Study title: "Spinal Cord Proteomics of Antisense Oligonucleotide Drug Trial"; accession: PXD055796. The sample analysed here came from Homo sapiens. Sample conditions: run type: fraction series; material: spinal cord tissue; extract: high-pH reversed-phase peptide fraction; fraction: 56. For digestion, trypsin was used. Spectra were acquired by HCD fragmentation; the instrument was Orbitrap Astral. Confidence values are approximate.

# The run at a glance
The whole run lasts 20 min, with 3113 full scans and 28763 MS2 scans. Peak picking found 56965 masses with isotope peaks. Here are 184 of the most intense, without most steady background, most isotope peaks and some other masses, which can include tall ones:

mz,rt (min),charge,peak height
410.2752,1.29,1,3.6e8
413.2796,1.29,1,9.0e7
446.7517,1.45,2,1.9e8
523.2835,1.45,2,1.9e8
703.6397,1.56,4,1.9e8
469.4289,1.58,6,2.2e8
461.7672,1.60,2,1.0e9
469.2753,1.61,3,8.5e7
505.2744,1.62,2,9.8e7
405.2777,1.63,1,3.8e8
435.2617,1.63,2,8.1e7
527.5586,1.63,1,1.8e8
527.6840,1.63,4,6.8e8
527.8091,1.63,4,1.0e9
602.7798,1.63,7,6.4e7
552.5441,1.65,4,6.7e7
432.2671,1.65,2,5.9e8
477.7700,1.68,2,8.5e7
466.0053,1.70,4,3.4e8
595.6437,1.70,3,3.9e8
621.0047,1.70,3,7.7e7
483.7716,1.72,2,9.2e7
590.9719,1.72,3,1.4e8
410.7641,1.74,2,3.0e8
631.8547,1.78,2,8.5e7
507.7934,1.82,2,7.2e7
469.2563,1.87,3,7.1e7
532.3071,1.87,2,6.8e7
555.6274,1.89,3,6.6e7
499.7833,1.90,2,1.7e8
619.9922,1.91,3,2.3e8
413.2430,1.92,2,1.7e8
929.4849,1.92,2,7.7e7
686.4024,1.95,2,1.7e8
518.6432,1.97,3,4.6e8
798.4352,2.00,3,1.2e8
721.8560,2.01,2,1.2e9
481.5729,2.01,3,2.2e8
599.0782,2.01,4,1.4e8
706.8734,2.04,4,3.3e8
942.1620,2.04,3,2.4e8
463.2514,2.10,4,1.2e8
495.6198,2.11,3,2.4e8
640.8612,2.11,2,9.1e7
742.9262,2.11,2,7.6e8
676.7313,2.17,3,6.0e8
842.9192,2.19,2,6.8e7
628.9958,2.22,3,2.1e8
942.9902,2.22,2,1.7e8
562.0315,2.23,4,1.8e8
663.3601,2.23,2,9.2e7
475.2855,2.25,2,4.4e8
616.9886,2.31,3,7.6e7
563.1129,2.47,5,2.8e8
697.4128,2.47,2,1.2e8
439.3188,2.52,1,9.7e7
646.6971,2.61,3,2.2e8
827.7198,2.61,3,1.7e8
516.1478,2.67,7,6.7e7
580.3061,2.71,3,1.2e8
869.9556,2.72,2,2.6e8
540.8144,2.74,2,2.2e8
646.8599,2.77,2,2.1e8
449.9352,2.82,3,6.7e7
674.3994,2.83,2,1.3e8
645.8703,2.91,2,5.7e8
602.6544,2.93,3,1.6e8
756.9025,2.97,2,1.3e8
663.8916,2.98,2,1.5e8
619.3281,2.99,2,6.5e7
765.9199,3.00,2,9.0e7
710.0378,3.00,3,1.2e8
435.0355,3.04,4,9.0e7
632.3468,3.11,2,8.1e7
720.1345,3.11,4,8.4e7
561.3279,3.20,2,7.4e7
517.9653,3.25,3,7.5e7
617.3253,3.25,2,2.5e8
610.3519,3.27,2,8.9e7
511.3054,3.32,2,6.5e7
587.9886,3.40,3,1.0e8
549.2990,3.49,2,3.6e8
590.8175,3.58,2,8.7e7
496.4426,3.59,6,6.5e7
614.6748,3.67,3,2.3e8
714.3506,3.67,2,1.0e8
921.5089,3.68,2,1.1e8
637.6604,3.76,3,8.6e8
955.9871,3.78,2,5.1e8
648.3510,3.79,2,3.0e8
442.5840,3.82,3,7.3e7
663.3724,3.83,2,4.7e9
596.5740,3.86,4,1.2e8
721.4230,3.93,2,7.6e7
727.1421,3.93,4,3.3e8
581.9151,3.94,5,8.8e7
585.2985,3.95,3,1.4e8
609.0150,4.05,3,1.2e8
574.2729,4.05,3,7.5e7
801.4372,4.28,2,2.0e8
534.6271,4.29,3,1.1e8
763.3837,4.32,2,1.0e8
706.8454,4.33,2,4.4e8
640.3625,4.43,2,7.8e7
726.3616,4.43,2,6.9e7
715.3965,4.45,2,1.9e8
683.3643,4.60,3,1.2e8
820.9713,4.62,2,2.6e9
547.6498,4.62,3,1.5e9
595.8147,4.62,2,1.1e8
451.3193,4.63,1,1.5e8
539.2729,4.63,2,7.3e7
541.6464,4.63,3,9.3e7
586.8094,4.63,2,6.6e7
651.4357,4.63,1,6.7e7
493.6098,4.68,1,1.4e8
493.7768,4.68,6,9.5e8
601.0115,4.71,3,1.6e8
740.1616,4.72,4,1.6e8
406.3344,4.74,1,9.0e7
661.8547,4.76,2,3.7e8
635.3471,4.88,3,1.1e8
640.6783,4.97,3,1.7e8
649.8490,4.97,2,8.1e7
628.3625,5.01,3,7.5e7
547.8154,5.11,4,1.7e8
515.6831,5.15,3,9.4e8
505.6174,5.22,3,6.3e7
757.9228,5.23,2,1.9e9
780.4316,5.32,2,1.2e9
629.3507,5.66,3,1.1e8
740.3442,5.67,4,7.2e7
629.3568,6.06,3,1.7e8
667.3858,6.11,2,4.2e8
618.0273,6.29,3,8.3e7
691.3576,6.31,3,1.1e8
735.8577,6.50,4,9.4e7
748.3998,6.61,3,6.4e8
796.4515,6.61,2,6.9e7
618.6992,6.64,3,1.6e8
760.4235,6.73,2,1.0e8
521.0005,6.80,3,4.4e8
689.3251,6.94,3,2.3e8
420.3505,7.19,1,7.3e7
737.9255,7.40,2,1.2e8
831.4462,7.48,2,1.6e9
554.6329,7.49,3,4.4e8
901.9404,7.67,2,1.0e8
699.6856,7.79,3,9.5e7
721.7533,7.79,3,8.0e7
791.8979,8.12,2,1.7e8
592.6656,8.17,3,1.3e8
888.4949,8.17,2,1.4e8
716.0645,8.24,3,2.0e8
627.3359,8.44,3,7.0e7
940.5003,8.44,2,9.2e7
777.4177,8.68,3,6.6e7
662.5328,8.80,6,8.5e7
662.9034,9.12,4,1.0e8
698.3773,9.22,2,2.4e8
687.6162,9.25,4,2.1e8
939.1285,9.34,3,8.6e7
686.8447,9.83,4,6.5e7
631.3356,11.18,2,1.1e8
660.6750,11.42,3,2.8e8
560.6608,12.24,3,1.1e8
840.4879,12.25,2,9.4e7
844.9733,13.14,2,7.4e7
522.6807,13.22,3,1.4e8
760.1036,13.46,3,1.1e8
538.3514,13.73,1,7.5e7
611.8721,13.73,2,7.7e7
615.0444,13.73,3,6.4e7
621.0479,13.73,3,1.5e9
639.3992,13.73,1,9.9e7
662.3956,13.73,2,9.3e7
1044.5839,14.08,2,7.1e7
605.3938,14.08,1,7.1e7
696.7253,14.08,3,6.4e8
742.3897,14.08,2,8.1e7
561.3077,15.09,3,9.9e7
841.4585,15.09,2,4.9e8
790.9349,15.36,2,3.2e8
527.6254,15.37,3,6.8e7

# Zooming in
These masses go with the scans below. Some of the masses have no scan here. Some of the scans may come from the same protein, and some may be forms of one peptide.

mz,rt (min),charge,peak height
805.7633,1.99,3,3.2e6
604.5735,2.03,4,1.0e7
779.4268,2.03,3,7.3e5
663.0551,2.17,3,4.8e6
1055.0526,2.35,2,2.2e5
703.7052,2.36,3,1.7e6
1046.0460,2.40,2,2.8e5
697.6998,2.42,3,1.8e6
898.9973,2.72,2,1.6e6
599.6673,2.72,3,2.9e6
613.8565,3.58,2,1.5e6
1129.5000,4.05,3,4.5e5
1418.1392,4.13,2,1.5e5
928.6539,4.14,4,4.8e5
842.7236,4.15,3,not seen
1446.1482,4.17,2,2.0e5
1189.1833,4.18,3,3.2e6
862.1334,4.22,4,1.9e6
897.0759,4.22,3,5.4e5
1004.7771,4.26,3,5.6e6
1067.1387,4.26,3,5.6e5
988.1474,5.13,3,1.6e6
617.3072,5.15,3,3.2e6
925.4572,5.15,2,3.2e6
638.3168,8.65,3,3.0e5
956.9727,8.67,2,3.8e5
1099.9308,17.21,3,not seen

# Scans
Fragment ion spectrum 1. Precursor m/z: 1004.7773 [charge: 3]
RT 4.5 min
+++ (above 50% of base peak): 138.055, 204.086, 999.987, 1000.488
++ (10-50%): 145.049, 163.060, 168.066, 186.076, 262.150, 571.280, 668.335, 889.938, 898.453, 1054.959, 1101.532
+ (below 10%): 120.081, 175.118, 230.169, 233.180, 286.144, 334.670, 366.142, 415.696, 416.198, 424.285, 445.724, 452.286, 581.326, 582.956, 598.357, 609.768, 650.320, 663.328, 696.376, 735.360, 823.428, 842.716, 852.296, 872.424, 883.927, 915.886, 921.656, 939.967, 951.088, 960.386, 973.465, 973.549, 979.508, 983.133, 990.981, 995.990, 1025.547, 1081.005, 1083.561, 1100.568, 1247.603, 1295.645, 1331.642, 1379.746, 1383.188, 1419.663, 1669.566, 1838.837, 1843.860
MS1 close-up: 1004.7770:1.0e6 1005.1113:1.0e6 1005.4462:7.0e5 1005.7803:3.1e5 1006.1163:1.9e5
Labelled peaks: imm. F (120.081) | ox HexNAc fragment (138.055) | ox HexNAc-2H2O (168.066) | y1 (175.118) | ox HexNAc-H2O (186.076) | ox HexNAc (204.086) | y2 (262.150) | y5++ (286.144) | y6++ (334.670) | ox HexHexNAc (366.142) | a1 (424.285) | b1 (452.286) | y5 (571.280) | b2 (581.326) | y6-H2O (650.320) | y6 (668.335) | b4 (823.428) | Y4+++ (842.716) | y8 (872.424) | Y0++ (898.453) | y9 (973.465) | Y1++ (999.987) | Y1++ isotope (1000.488) | y10 (1101.532)
Peptide: (tmtpro)-FEN(HexNAc2Hex5)QTGFPPPDSR - high, 90%
Protein: Versican core protein (VCAN, P13611)

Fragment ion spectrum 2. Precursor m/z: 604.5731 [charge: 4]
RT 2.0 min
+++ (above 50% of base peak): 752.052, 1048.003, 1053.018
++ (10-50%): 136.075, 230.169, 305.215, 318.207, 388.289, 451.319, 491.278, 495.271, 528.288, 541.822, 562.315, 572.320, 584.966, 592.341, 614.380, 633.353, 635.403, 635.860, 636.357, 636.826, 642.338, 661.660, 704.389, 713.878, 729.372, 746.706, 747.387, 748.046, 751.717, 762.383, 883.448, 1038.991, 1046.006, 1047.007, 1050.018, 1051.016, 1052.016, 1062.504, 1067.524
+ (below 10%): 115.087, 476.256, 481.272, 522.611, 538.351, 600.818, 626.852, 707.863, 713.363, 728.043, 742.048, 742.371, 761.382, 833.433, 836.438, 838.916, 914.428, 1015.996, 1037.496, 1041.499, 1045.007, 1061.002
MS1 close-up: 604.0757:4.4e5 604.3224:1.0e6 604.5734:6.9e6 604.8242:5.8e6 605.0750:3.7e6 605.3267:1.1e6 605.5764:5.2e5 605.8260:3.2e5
Labelled peaks: no assignments
Peptide: no peptide assigned

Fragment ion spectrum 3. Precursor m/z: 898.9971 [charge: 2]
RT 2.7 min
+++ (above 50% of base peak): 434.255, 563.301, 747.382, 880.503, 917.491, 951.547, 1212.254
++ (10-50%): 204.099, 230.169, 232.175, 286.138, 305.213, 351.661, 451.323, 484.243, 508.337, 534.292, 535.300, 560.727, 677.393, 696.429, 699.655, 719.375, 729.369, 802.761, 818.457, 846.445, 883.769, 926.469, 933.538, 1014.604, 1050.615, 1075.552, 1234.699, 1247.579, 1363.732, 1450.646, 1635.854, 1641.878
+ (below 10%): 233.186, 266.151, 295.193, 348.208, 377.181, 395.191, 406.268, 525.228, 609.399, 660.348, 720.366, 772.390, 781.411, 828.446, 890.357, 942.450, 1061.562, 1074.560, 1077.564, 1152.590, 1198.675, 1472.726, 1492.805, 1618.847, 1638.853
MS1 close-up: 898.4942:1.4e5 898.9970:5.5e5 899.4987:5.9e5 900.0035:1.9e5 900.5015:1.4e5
Labelled peaks: tag ion (305.213) | a1 (406.268) | b1 (434.255) | y1 (451.323) | y2 (508.337) | a2 (535.300) | b2 (563.301) | y3 (609.399) | b3 (660.348) | y4 (696.429) | b4-H2O (729.369) | b4 (747.382) | a5 (818.457) | b5-H2O (828.446) | b5 (846.445) | y6 (880.503) | b6 (917.491) | y7-H2O (933.538) | y7 (951.547) | y8 (1050.615) | y10 (1234.699) | y11 (1363.732)
Peptide: (tmtpro)-EEPSVAPSSTGK(tmtpro) - very high, 99%
Protein: NADH dehydrogenase [ubiquinone] 1 alpha subcomplex assembly factor 2 (NDUFAF2, Q8N183)

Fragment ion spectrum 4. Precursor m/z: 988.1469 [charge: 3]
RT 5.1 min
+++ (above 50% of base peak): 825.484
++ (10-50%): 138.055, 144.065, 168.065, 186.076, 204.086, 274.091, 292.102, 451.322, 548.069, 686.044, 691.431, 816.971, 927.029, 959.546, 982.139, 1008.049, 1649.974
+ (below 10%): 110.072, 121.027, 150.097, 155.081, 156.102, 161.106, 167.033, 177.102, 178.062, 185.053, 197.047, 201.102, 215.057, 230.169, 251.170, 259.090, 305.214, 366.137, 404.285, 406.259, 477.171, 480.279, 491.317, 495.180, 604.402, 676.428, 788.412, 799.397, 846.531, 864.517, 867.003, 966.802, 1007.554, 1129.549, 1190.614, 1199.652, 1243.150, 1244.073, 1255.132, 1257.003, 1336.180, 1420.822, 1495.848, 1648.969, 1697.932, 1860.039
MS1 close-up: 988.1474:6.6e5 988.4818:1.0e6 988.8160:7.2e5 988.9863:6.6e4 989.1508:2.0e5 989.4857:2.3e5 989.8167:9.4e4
Labelled peaks: ox HexNAc fragment (138.055) | ox HexNAc fragment (144.065) | PG internal (155.081) | ox HexNAc-2H2O (168.065) | ox HexNAc-H2O (186.076) | ox HexNAc (204.086) | ox NeuAc-H2O (274.091) | ox NeuAc (292.102) | tag ion (305.214) | ox HexHexNAc (366.137) | b1 (404.285) | y1 (451.322) | y6++ (480.279) | b2 (491.317) | b3 (604.402) | b4 (691.431) | Y0++ (825.484) | Y1++ (927.029) | y6 (959.546) | b9 (1199.652) | Y0 (1649.974)
Peptide: (tmtpro)-VSLSPGPEQK(tmtpro) and O-linked sugar of composition HexNAc2Hex2NeuAc2 (+1312.455 Da), position not fixed by the fragments - high, 90%
Protein: Versican core protein (VCAN, P13611)

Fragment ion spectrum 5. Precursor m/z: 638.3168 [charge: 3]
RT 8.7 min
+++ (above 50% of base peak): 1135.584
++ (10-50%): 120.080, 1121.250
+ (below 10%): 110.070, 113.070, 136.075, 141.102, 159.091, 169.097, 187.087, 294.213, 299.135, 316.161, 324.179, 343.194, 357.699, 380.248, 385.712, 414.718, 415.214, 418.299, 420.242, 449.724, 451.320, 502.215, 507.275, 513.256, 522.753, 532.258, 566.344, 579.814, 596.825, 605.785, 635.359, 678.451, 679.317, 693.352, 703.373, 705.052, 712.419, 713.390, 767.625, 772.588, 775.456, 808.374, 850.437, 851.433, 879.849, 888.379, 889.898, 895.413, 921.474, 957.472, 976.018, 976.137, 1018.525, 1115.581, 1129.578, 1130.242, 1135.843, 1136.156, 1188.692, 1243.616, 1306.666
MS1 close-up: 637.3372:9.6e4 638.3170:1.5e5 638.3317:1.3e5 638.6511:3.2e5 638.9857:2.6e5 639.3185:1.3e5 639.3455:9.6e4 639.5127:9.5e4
Labelled peaks: imm. F (120.080) | imm. W (159.091) | b1 (420.242) | b2 (507.275) | b3 (693.352) | y6 (703.373) | b4 (808.374) | y7 (850.437) | b5 (895.413) | y8 (921.474) | y9 (1018.525)
Peptide: (tmtpro)-N(deam)SWDSPAFSNDVIR - high, 90%
Protein: IQ motif and SEC7 domain-containing protein 1 (IQSEC1, Q6DN90)

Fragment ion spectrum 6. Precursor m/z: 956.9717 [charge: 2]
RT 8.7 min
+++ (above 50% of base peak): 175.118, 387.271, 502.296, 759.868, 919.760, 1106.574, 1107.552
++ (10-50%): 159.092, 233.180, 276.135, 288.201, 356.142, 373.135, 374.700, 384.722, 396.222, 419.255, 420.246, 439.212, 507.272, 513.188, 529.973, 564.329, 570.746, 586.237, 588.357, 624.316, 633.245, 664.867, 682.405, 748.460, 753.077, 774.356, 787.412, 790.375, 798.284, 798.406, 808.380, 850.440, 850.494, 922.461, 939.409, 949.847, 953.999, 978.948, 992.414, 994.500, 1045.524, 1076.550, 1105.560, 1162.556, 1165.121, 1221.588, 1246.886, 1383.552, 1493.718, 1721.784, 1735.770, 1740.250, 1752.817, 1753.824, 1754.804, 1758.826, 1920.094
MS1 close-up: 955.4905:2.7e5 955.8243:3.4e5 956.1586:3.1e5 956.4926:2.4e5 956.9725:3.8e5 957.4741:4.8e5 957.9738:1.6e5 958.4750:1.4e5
The same neutral mass as scan 5, in a different charge state and at about the same time. Shared peaks include scan 5's b1, b2, b4 and y7.
Labelled peaks: imm. W (159.092) | y1 (175.118) | y2 (288.201) | y3 (387.271) | b1 (420.246) | y4 (502.296) | b2 (507.272) | b4-H2O (790.375) | b4 (808.380) | y7 (850.440) | y10 (1105.560) | y13 (1493.718) | b13-NH3 (1721.784)
Peptide: (tmtpro)-N(deam)SWDSPAFSNDVIR - very high, 98%
Protein: IQ motif and SEC7 domain-containing protein 1 (IQSEC1, Q6DN90)

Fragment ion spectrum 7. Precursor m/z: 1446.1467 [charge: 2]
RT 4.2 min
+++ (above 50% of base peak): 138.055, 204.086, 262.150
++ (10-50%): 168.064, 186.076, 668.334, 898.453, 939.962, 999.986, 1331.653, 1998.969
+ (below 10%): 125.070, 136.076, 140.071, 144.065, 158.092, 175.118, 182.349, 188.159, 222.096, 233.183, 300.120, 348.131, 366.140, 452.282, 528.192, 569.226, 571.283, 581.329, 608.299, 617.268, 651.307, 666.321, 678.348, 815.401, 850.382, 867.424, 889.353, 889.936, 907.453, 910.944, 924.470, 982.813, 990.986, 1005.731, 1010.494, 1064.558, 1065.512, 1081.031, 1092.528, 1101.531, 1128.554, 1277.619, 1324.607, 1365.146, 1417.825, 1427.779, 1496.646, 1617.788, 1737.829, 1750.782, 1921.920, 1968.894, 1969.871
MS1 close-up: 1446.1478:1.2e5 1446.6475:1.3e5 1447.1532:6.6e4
Labelled peaks: ox HexNAc fragment (138.055) | ox HexNAc fragment (144.065) | y1-NH3 (158.092) | ox HexNAc-2H2O (168.064) | y1 (175.118) | ox HexNAc-H2O (186.076) | ox HexNAc (204.086) | y2 (262.150) | PDS internal (300.120) | ox HexHexNAc (366.140) | b1 (452.282) | ox Hex2HexNAc (528.192) | y5 (571.283) | b2 (581.329) | y6-NH3 (651.307) | y6 (668.334) | b3-NH3 (678.348) | y7 (815.401) | Y0++ (898.453) | b5-NH3 (907.453) | b5 (924.470) | Y1++ (999.986) | y10 (1101.531) | b7 (1128.554) | Y1 (1998.969)
Peptide: (tmtpro)-FEN(HexNAc3Hex3)QTGFPPPDSR - high, 90%
Protein: Versican core protein (VCAN, P13611)

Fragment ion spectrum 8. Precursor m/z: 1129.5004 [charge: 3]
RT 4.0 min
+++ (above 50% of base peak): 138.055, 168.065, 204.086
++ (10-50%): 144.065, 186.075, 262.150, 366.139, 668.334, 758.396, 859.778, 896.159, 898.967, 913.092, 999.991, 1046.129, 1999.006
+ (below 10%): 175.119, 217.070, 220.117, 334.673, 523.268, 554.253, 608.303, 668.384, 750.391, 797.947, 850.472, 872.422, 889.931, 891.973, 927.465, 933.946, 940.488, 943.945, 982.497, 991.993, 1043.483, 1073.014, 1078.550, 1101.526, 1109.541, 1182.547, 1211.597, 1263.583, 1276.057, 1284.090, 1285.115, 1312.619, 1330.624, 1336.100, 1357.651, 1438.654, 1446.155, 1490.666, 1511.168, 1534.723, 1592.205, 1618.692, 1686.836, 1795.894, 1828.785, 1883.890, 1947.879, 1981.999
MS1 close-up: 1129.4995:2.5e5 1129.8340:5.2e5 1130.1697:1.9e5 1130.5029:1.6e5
Labelled peaks: ox HexNAc fragment (138.055) | ox HexNAc fragment (144.065) | ox HexNAc-2H2O (168.065) | y1 (175.119) | ox HexNAc-H2O (186.075) | ox HexNAc (204.086) | y2 (262.150) | y6++ (334.673) | ox HexHexNAc (366.139) | y5-NH3 (554.253) | y6 (668.334) | y8 (872.422) | Y1++ (999.991) | Y1+Fuc++ (1073.014) | y10 (1101.526) | Y3++ (1182.547) | Y4++ (1263.583) | Y0 (1795.894)
Peptide: (tmtpro)-FENQTGFPPPDSR with an N-glycan of about 1591 Da, composition not settled - high, 90%
Protein: Versican core protein (VCAN, P13611)

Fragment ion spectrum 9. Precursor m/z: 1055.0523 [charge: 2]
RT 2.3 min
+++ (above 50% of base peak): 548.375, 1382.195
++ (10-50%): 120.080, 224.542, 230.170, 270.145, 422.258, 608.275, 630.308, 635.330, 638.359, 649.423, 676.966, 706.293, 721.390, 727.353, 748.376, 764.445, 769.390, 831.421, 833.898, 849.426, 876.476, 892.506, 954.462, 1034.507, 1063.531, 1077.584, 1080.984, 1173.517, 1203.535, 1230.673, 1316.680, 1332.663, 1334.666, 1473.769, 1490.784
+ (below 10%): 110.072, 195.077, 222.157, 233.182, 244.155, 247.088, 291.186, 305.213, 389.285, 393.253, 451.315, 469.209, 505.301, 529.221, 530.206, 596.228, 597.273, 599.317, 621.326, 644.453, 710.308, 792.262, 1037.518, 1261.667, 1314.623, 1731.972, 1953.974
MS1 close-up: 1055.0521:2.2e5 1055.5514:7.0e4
Labelled peaks: ATP internal (270.145) | tag ion (305.213) | y1 (451.315) | b2 (505.301) | PSNET internal (529.221) | y2 (548.375) | y3 (649.423) | b5 (748.376) | b6-H2O (831.421) | b6 (849.426) | y5 (892.506) | b11-NH3 (1314.623)
Peptide: (tmtpro)-AEDGATPSPSNETPK(tmtpro) - very high, 99%
Protein: Myristoylated alanine-rich C-kinase substrate (MARCKS, P29966)

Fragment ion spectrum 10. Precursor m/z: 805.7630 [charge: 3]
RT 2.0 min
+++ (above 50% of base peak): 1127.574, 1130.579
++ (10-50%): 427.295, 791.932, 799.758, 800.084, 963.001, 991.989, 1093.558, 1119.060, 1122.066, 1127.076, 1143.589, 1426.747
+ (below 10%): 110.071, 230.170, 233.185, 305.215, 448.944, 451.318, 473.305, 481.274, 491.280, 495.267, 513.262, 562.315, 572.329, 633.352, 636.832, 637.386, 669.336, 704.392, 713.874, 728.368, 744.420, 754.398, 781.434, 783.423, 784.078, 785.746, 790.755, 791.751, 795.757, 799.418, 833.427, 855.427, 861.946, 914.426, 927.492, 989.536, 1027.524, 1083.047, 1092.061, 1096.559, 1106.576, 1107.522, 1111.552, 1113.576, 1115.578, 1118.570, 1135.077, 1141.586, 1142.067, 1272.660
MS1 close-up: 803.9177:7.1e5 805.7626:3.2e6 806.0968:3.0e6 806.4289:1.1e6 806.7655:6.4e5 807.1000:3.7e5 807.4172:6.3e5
Labelled peaks: no assignments
Peptide: no reliable match

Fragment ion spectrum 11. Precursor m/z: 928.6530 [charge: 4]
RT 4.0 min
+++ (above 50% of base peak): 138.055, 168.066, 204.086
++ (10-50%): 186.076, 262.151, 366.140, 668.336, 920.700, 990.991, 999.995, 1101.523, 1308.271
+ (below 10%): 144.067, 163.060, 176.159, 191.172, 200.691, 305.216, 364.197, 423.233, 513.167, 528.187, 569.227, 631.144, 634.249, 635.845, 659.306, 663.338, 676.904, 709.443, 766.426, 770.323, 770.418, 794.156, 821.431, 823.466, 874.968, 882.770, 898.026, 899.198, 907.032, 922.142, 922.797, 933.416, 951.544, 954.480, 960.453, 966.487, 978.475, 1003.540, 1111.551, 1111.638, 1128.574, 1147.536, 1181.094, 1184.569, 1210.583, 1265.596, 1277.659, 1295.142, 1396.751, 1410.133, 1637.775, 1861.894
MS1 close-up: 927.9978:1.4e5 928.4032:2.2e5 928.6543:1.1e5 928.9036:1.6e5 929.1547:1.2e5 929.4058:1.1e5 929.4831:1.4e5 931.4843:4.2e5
Labelled peaks: no assignments
Peptide: unassigned

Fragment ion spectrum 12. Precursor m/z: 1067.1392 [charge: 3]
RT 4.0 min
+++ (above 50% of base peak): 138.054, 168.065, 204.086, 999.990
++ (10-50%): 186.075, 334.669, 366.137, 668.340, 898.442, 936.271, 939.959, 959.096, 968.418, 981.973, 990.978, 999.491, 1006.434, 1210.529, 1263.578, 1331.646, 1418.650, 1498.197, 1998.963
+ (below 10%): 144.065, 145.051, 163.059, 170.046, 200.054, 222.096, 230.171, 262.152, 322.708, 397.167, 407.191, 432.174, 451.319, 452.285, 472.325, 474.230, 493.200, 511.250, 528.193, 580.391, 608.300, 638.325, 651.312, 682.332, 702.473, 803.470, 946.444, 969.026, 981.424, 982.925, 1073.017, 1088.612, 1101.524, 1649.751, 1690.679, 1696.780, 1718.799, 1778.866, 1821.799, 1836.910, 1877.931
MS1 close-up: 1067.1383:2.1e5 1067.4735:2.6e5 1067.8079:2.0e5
Labelled peaks: ox HexNAc fragment (138.054) | ox HexNAc fragment (144.065) | ox HexNAc-2H2O (168.065) | ox HexNAc-H2O (186.075) | ox HexNAc (204.086) | y2 (262.152) | y6++ (334.669) | ox HexHexNAc (366.137) | PPPD internal (407.191) | b1 (452.285) | y4 (474.230) | ox Hex2HexNAc (528.193) | y11++ (608.300) | y6-NH3 (651.312) | y6 (668.340) | Y0++ (898.442) | Y1++ (999.990) | Y1+Fuc++ (1073.017) | y10 (1101.524) | Y4++ (1263.578) | Y1 (1998.963)
Peptide: (tmtpro)-FEN(HexNAc3Hex4Fuc1)QTGFPPPDSR - high, 90%
Protein: Versican core protein (VCAN, P13611)

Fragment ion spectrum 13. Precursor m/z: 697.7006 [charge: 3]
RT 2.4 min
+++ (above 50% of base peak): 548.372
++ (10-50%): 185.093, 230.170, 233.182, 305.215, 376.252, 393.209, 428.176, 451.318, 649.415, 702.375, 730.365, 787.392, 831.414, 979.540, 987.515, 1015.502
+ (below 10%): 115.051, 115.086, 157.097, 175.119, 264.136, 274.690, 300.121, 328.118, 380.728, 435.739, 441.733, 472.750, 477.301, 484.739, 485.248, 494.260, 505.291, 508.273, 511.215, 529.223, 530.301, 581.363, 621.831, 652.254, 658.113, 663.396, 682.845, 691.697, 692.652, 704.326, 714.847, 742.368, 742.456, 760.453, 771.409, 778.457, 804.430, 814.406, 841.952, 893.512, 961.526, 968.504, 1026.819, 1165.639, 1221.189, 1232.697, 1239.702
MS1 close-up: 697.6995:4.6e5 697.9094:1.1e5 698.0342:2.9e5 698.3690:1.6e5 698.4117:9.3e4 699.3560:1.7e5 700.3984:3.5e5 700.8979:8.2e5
Labelled peaks: no assignments
Peptide: unassigned

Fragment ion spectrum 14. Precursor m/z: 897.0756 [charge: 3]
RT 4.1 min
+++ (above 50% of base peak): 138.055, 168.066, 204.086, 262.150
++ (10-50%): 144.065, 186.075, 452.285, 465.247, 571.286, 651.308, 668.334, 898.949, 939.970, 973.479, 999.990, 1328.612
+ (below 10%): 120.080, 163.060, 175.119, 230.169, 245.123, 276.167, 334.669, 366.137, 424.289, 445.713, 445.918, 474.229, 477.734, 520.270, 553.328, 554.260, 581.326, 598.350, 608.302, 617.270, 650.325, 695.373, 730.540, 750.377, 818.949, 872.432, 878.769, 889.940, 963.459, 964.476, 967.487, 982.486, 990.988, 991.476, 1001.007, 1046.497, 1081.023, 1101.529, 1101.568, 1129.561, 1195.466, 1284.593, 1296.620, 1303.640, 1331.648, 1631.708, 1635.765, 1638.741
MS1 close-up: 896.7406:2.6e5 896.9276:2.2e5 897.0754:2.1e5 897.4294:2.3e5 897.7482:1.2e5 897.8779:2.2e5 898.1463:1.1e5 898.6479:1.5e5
Labelled peaks: no assignments
Peptide: unassigned

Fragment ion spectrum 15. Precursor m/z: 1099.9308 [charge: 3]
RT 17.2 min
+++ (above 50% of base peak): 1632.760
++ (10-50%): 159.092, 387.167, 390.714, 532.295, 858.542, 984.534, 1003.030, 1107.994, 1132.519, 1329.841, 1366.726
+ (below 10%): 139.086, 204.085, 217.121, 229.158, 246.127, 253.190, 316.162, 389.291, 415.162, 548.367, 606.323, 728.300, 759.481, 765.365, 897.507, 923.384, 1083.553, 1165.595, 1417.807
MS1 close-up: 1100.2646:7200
Labelled peaks: imm. W (159.092) | PMDA internal (415.162) | y2 (548.367) | y4 (759.481) | y5 (858.542) | b6 (897.507) | b7 (984.534) | b10 (1366.726) | y10 (1417.807)
Peptide: (tmtpro)-SFGTTVSPWVVPMDALMPFAVPNPK(tmtpro) selected as M+1 - high, 90%
Protein: Fumarylacetoacetase (FAH, P16930)

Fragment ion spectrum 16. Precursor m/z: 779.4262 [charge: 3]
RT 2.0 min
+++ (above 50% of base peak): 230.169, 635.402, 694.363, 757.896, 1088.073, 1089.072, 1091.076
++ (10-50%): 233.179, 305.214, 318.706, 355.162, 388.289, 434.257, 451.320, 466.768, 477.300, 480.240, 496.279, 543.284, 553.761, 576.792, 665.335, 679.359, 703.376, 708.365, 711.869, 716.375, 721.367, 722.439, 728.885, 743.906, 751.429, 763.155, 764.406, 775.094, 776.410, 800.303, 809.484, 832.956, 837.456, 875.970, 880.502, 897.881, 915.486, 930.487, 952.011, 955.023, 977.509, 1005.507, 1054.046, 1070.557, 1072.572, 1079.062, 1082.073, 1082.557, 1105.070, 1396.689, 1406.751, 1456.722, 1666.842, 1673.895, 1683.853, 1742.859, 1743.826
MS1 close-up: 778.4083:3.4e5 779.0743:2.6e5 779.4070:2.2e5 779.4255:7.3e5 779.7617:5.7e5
Labelled peaks: tag ion (305.214) | PGEA internal (355.162) | b1 (434.257) | y1 (451.320) | b6++ (466.768) | a2 (477.300) | y3 (635.402) | b11++ (679.359) | y12-NH3++ (694.363) | y4 (722.439) | b12++ (728.885) | b13++ (764.406) | b5 (776.410) | y5 (809.484) | y6 (880.502) | b6-NH3 (915.486) | y17++ (952.011) | b15-H2O (1683.853)
Peptide: (tmtpro)-EAAAERPGEAAVASSPSK(tmtpro) - very high, 99%
Protein: Myristoylated alanine-rich C-kinase substrate (MARCKS, P29966)

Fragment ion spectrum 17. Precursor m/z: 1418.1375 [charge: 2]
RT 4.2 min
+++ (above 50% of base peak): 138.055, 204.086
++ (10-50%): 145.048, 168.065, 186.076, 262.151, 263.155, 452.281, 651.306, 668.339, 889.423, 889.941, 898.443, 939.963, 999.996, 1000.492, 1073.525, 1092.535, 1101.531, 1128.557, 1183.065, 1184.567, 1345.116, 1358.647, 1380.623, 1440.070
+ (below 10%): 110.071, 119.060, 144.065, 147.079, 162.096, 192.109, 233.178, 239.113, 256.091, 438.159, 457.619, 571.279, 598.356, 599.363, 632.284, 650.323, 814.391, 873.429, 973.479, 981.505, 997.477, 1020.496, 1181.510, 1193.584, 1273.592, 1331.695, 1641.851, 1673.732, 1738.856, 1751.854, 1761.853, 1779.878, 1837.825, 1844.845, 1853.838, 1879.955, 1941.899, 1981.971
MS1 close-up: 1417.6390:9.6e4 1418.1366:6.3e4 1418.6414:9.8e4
Labelled peaks: ox HexNAc fragment (138.055) | ox HexNAc fragment (144.065) | ox HexNAc-2H2O (168.065) | ox HexNAc-H2O (186.076) | ox HexNAc (204.086) | y2 (262.151) | b1 (452.281) | y5 (571.279) | y6-H2O (650.323) | y6-NH3 (651.306) | y6 (668.339) | Y0++ (898.443) | y9 (973.479) | b6 (981.505) | Y1++ (999.996) | y10 (1101.531) | b7 (1128.557)
Peptide: (tmtpro)-FENQTGFPPPDSR with an N-glycan of about 1038 Da, composition not settled, taking the precursor as the M+1 isotope peak - high, 90%
Protein: Versican core protein (VCAN, P13611)

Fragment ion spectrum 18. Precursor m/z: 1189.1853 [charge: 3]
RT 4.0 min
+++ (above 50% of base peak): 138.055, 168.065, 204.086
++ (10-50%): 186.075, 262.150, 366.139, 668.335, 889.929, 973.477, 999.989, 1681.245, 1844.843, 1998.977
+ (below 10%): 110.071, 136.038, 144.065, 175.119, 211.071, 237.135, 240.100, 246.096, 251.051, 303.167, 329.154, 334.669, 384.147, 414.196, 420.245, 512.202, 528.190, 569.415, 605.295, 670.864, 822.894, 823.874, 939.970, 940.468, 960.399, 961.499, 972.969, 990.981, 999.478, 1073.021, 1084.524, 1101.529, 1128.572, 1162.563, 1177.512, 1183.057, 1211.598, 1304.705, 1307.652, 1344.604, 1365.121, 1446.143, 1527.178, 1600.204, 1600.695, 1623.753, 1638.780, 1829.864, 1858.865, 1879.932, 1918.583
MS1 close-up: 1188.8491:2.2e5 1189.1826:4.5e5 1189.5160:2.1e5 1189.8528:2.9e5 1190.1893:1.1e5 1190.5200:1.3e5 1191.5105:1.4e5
Labelled peaks: ox HexNAc fragment (138.055) | ox HexNAc fragment (144.065) | ox HexNAc-2H2O (168.065) | y1 (175.119) | ox HexNAc-H2O (186.075) | ox HexNAc (204.086) | y2 (262.150) | y6++ (334.669) | ox HexHexNAc (366.139) | ox HexHexNAcFuc (512.202) | ox Hex2HexNAc (528.190) | y6 (668.335) | y9 (973.477) | Y1++ (999.989) | Y1+Fuc++ (1073.021) | y10-NH3 (1084.524) | y10 (1101.529) | b7 (1128.572) | y12 (1344.604) | Y1 (1998.977)
Peptide: (tmtpro)-FEN(HexNAc4Hex5Fuc1)QTGFPPPDSR selected as M+1 - high, 90%
Protein: Versican core protein (VCAN, P13611)

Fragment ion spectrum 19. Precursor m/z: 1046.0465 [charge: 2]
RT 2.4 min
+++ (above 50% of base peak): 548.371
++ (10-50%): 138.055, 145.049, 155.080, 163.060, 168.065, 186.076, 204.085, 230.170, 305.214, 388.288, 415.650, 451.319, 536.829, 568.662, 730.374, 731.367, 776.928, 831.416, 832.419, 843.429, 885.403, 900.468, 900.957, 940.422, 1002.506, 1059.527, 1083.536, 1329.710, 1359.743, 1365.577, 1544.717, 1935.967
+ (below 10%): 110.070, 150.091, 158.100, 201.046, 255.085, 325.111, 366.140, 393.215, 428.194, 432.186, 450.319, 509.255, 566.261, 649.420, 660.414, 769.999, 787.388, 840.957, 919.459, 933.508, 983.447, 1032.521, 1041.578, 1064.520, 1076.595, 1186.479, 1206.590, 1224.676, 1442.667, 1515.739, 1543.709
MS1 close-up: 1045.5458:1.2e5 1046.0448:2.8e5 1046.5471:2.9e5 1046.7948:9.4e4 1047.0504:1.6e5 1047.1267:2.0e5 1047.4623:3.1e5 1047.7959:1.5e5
Labelled peaks: tag ion (305.214) | y1 (451.319) | y2 (548.371) | y3 (649.420) | b5 (730.374) | b6 (831.416) | y7 (1076.595) | b12 (1442.667) | b13 (1543.709)
Peptide: (tmtpro)-AED(-h2o)GATPSPSNETPK(tmtpro) - very low, 20% / (tmtpro)-AE(-h2o)DGATPSPSNETPK(tmtpro) - very low, 15%
Protein: Myristoylated alanine-rich C-kinase substrate (MARCKS, P29966), if the peptide is right

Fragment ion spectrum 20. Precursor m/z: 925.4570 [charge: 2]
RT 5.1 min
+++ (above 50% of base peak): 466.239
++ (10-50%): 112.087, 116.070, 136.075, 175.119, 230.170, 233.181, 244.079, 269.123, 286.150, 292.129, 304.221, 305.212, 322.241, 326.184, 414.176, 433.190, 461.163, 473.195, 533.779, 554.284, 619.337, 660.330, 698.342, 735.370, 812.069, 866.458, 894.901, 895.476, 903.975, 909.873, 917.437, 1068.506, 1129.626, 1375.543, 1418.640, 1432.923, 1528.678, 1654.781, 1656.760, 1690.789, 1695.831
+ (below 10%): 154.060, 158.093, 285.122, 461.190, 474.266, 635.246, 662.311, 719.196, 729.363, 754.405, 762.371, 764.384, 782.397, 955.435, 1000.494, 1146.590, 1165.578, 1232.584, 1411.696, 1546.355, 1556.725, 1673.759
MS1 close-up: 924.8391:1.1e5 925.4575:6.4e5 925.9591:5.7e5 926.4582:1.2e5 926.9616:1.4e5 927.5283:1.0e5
Labelled peaks: imm. R-NH3 (112.087) | imm. Y (136.075) | y1-NH3 (158.093) | y1 (175.119) | y2-NH3 (286.150) | tag ion (305.212) | y3 (466.239) | b3 (619.337) | a4 (754.405) | b4-H2O (764.384) | b4 (782.397) | b5 (895.476) | y7 (955.435) | y8 (1068.506)
Peptide: (tmtpro)-QGEYIC(cam)TLDYQR - high, 90%
Protein: Actin-binding LIM protein 2 (ABLIM2, Q6H8Q1)

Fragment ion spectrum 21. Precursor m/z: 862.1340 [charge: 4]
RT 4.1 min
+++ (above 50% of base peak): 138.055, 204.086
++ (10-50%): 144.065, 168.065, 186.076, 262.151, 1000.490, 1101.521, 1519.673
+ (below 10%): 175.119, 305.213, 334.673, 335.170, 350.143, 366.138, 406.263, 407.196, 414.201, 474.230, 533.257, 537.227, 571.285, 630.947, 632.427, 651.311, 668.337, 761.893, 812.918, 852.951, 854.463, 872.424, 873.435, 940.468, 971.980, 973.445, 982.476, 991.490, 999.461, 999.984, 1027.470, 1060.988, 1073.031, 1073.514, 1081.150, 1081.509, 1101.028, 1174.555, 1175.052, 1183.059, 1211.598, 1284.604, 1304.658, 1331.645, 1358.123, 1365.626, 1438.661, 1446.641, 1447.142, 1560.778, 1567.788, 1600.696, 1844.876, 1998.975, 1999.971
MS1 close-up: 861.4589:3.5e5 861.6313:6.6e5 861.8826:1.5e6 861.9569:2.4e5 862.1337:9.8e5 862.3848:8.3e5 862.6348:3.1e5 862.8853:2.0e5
Labelled peaks: ox HexNAc fragment (138.055) | ox HexNAc fragment (144.065) | ox HexNAc-2H2O (168.065) | y1 (175.119) | ox HexNAc-H2O (186.076) | ox HexNAc (204.086) | y2 (262.151) | tag ion (305.213) | y6++ (334.673) | ox HexHexNAc (366.138) | y4 (474.230) | y5 (571.285) | y6-NH3 (651.311) | y6 (668.337) | y8 (872.424) | y8 isotope (873.435) | Y1++ (999.984) | Y1++ isotope (1000.490) | Y1+Fuc++ (1073.031) | y10 (1101.521) | Y2+Fuc++ (1174.555) | Y2+Fuc++ isotope (1175.052) | b9-H2O (1304.658) | Y1 (1998.975) | Y1 isotope (1999.971)
Peptide: (tmtpro)-FEN(HexNAc5Hex3Fuc1)QTGFPPPDSR selected as M+2 - high, 90%
Protein: Versican core protein (VCAN, P13611)

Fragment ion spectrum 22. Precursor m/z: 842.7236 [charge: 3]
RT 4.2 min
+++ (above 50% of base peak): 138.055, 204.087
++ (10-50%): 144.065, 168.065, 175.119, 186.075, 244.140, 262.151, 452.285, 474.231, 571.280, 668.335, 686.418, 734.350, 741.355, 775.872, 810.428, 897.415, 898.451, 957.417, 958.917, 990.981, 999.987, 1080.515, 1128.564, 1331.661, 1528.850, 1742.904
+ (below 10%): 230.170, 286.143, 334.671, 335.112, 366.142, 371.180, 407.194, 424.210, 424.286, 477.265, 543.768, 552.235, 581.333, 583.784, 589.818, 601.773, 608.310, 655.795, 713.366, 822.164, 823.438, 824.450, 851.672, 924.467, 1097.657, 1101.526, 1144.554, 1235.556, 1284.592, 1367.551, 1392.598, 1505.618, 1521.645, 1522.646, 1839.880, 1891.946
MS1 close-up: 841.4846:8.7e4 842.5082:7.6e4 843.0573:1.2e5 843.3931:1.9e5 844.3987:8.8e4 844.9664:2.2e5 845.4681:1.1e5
Labelled peaks: ox HexNAc fragment (138.055) | ox HexNAc fragment (144.065) | ox HexNAc-2H2O (168.065) | y1 (175.119) | ox HexNAc-H2O (186.075) | ox HexNAc (204.087) | y2-H2O (244.140) | y2 (262.151) | y5++ (286.143) | y6++ (334.671) | ox HexHexNAc (366.142) | PPPD internal (407.194) | a1 (424.286) | b1 (452.285) | y4 (474.231) | y5 (571.280) | b2 (581.333) | y6 (668.335) | b4 (823.438) | Y0++ (898.451) | b5 (924.467) | Y1++ (999.987) | y10 (1101.526) | b7 (1128.564)
Peptide: (tmtpro)-FEN(HexNAc2Hex2)QTGFPPPDSR - high, 90%
Protein: Versican core protein (VCAN, P13611)

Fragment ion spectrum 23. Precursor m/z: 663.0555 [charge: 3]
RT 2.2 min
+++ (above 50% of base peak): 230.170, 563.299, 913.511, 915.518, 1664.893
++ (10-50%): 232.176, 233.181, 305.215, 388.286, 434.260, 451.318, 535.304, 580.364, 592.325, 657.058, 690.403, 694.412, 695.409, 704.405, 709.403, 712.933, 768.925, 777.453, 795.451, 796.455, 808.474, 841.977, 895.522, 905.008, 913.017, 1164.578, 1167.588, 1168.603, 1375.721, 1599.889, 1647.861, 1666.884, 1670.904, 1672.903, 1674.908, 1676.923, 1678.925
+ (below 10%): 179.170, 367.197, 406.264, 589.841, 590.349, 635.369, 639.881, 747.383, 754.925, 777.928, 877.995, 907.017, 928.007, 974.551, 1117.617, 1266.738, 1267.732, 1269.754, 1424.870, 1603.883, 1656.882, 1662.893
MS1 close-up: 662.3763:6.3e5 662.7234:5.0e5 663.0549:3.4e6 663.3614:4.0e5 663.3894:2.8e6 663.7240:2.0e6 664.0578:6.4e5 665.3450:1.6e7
Labelled peaks: tag ion (305.215) | a1 (406.264) | b1 (434.260) | y1 (451.318) | a2 (535.304) | b2 (563.299) | y2 (580.364) | b5++ (590.349) | b6++ (639.881) | precursor-H2O+++ (657.058) | b7-H2O++ (695.409) | b7++ (704.405) | y3 (709.403) | y7++ (712.933) | b4 (747.383) | b8++ (768.925) | y8++ (777.453) | y4 (808.474) | PSK(tmtpro)VEE internal (974.551) | y7 (1424.870)
Peptide: (tmtpro)-EEPSK(tmtpro)VEEK(tmtpro) - very high, 99%
Protein: Myristoylated alanine-rich C-kinase substrate (MARCKS, P29966)

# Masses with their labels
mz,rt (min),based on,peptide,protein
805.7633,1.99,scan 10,unknown,-
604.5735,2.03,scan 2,unknown,-
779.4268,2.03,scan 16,(tmtpro)-EAAAERPGEAAVASSPSK(tmtpro),MARCKS
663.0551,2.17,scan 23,(tmtpro)-EEPSK(tmtpro)VEEK(tmtpro),MARCKS
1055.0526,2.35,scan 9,(tmtpro)-AEDGATPSPSNETPK(tmtpro),MARCKS
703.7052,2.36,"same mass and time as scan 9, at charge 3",(tmtpro)-AEDGATPSPSNETPK(tmtpro),MARCKS
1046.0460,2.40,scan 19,(tmtpro)-AED(-h2o)GATPSPSNETPK(tmtpro) (only a guess),"MARCKS, if the peptide is right"
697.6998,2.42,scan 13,unknown,-
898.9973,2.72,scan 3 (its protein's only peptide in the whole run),(tmtpro)-EEPSVAPSSTGK(tmtpro),NDUFAF2 (rests on one peptide)
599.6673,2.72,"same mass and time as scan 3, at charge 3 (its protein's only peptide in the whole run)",(tmtpro)-EEPSVAPSSTGK(tmtpro),NDUFAF2 (rests on one peptide)
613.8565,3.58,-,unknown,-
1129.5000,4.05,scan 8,"(tmtpro)-FENQTGFPPPDSR with an N-glycan of about 1591 Da, composition not settled",VCAN
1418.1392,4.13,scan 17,"(tmtpro)-FENQTGFPPPDSR with an N-glycan of about 1038 Da, composition not settled, taking the precursor as the M+1 isotope peak",VCAN
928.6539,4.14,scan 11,unknown,-
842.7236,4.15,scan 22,(tmtpro)-FEN(HexNAc2Hex2)QTGFPPPDSR,VCAN
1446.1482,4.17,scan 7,(tmtpro)-FEN(HexNAc3Hex3)QTGFPPPDSR,VCAN
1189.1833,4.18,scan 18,(tmtpro)-FEN(HexNAc4Hex5Fuc1)QTGFPPPDSR selected as M+1,VCAN
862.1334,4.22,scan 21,(tmtpro)-FEN(HexNAc5Hex3Fuc1)QTGFPPPDSR selected as M+2,VCAN
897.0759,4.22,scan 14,unknown,-
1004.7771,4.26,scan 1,(tmtpro)-FEN(HexNAc2Hex5)QTGFPPPDSR,VCAN
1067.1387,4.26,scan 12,(tmtpro)-FEN(HexNAc3Hex4Fuc1)QTGFPPPDSR,VCAN
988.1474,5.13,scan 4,"(tmtpro)-VSLSPGPEQK(tmtpro) plus O-linked sugar of composition HexNAc2Hex2NeuAc2 (+1312.455 Da), site not determined",VCAN
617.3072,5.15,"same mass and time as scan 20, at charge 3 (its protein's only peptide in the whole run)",(tmtpro)-QGEYIC(cam)TLDYQR,ABLIM2 (rests on one peptide)
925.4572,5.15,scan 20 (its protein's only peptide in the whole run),(tmtpro)-QGEYIC(cam)TLDYQR,ABLIM2 (rests on one peptide)
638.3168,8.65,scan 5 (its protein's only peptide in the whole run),(tmtpro)-N(deam)SWDSPAFSNDVIR,IQSEC1 (rests on one peptide)
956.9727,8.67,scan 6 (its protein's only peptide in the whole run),(tmtpro)-N(deam)SWDSPAFSNDVIR,IQSEC1 (rests on one peptide)
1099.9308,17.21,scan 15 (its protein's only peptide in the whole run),(tmtpro)-SFGTTVSPWVVPMDALMPFAVPNPK(tmtpro) selected as M+1,FAH (rests on one peptide)

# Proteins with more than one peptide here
- Scans 1, 4, 7, 8, 12, 17, 18, 21 and 22: 2 peptides of Versican core protein (VCAN, P13611). These scans cover residues 328-340 and 1130-1139 of its 3396 residues.
- Scans 9, 16 and 23: 3 peptides of Myristoylated alanine-rich C-kinase substrate (MARCKS, P29966). These scans cover residues 13-30, 138-152 and 259-267 of its 332 residues. Scan 19 may belong here too.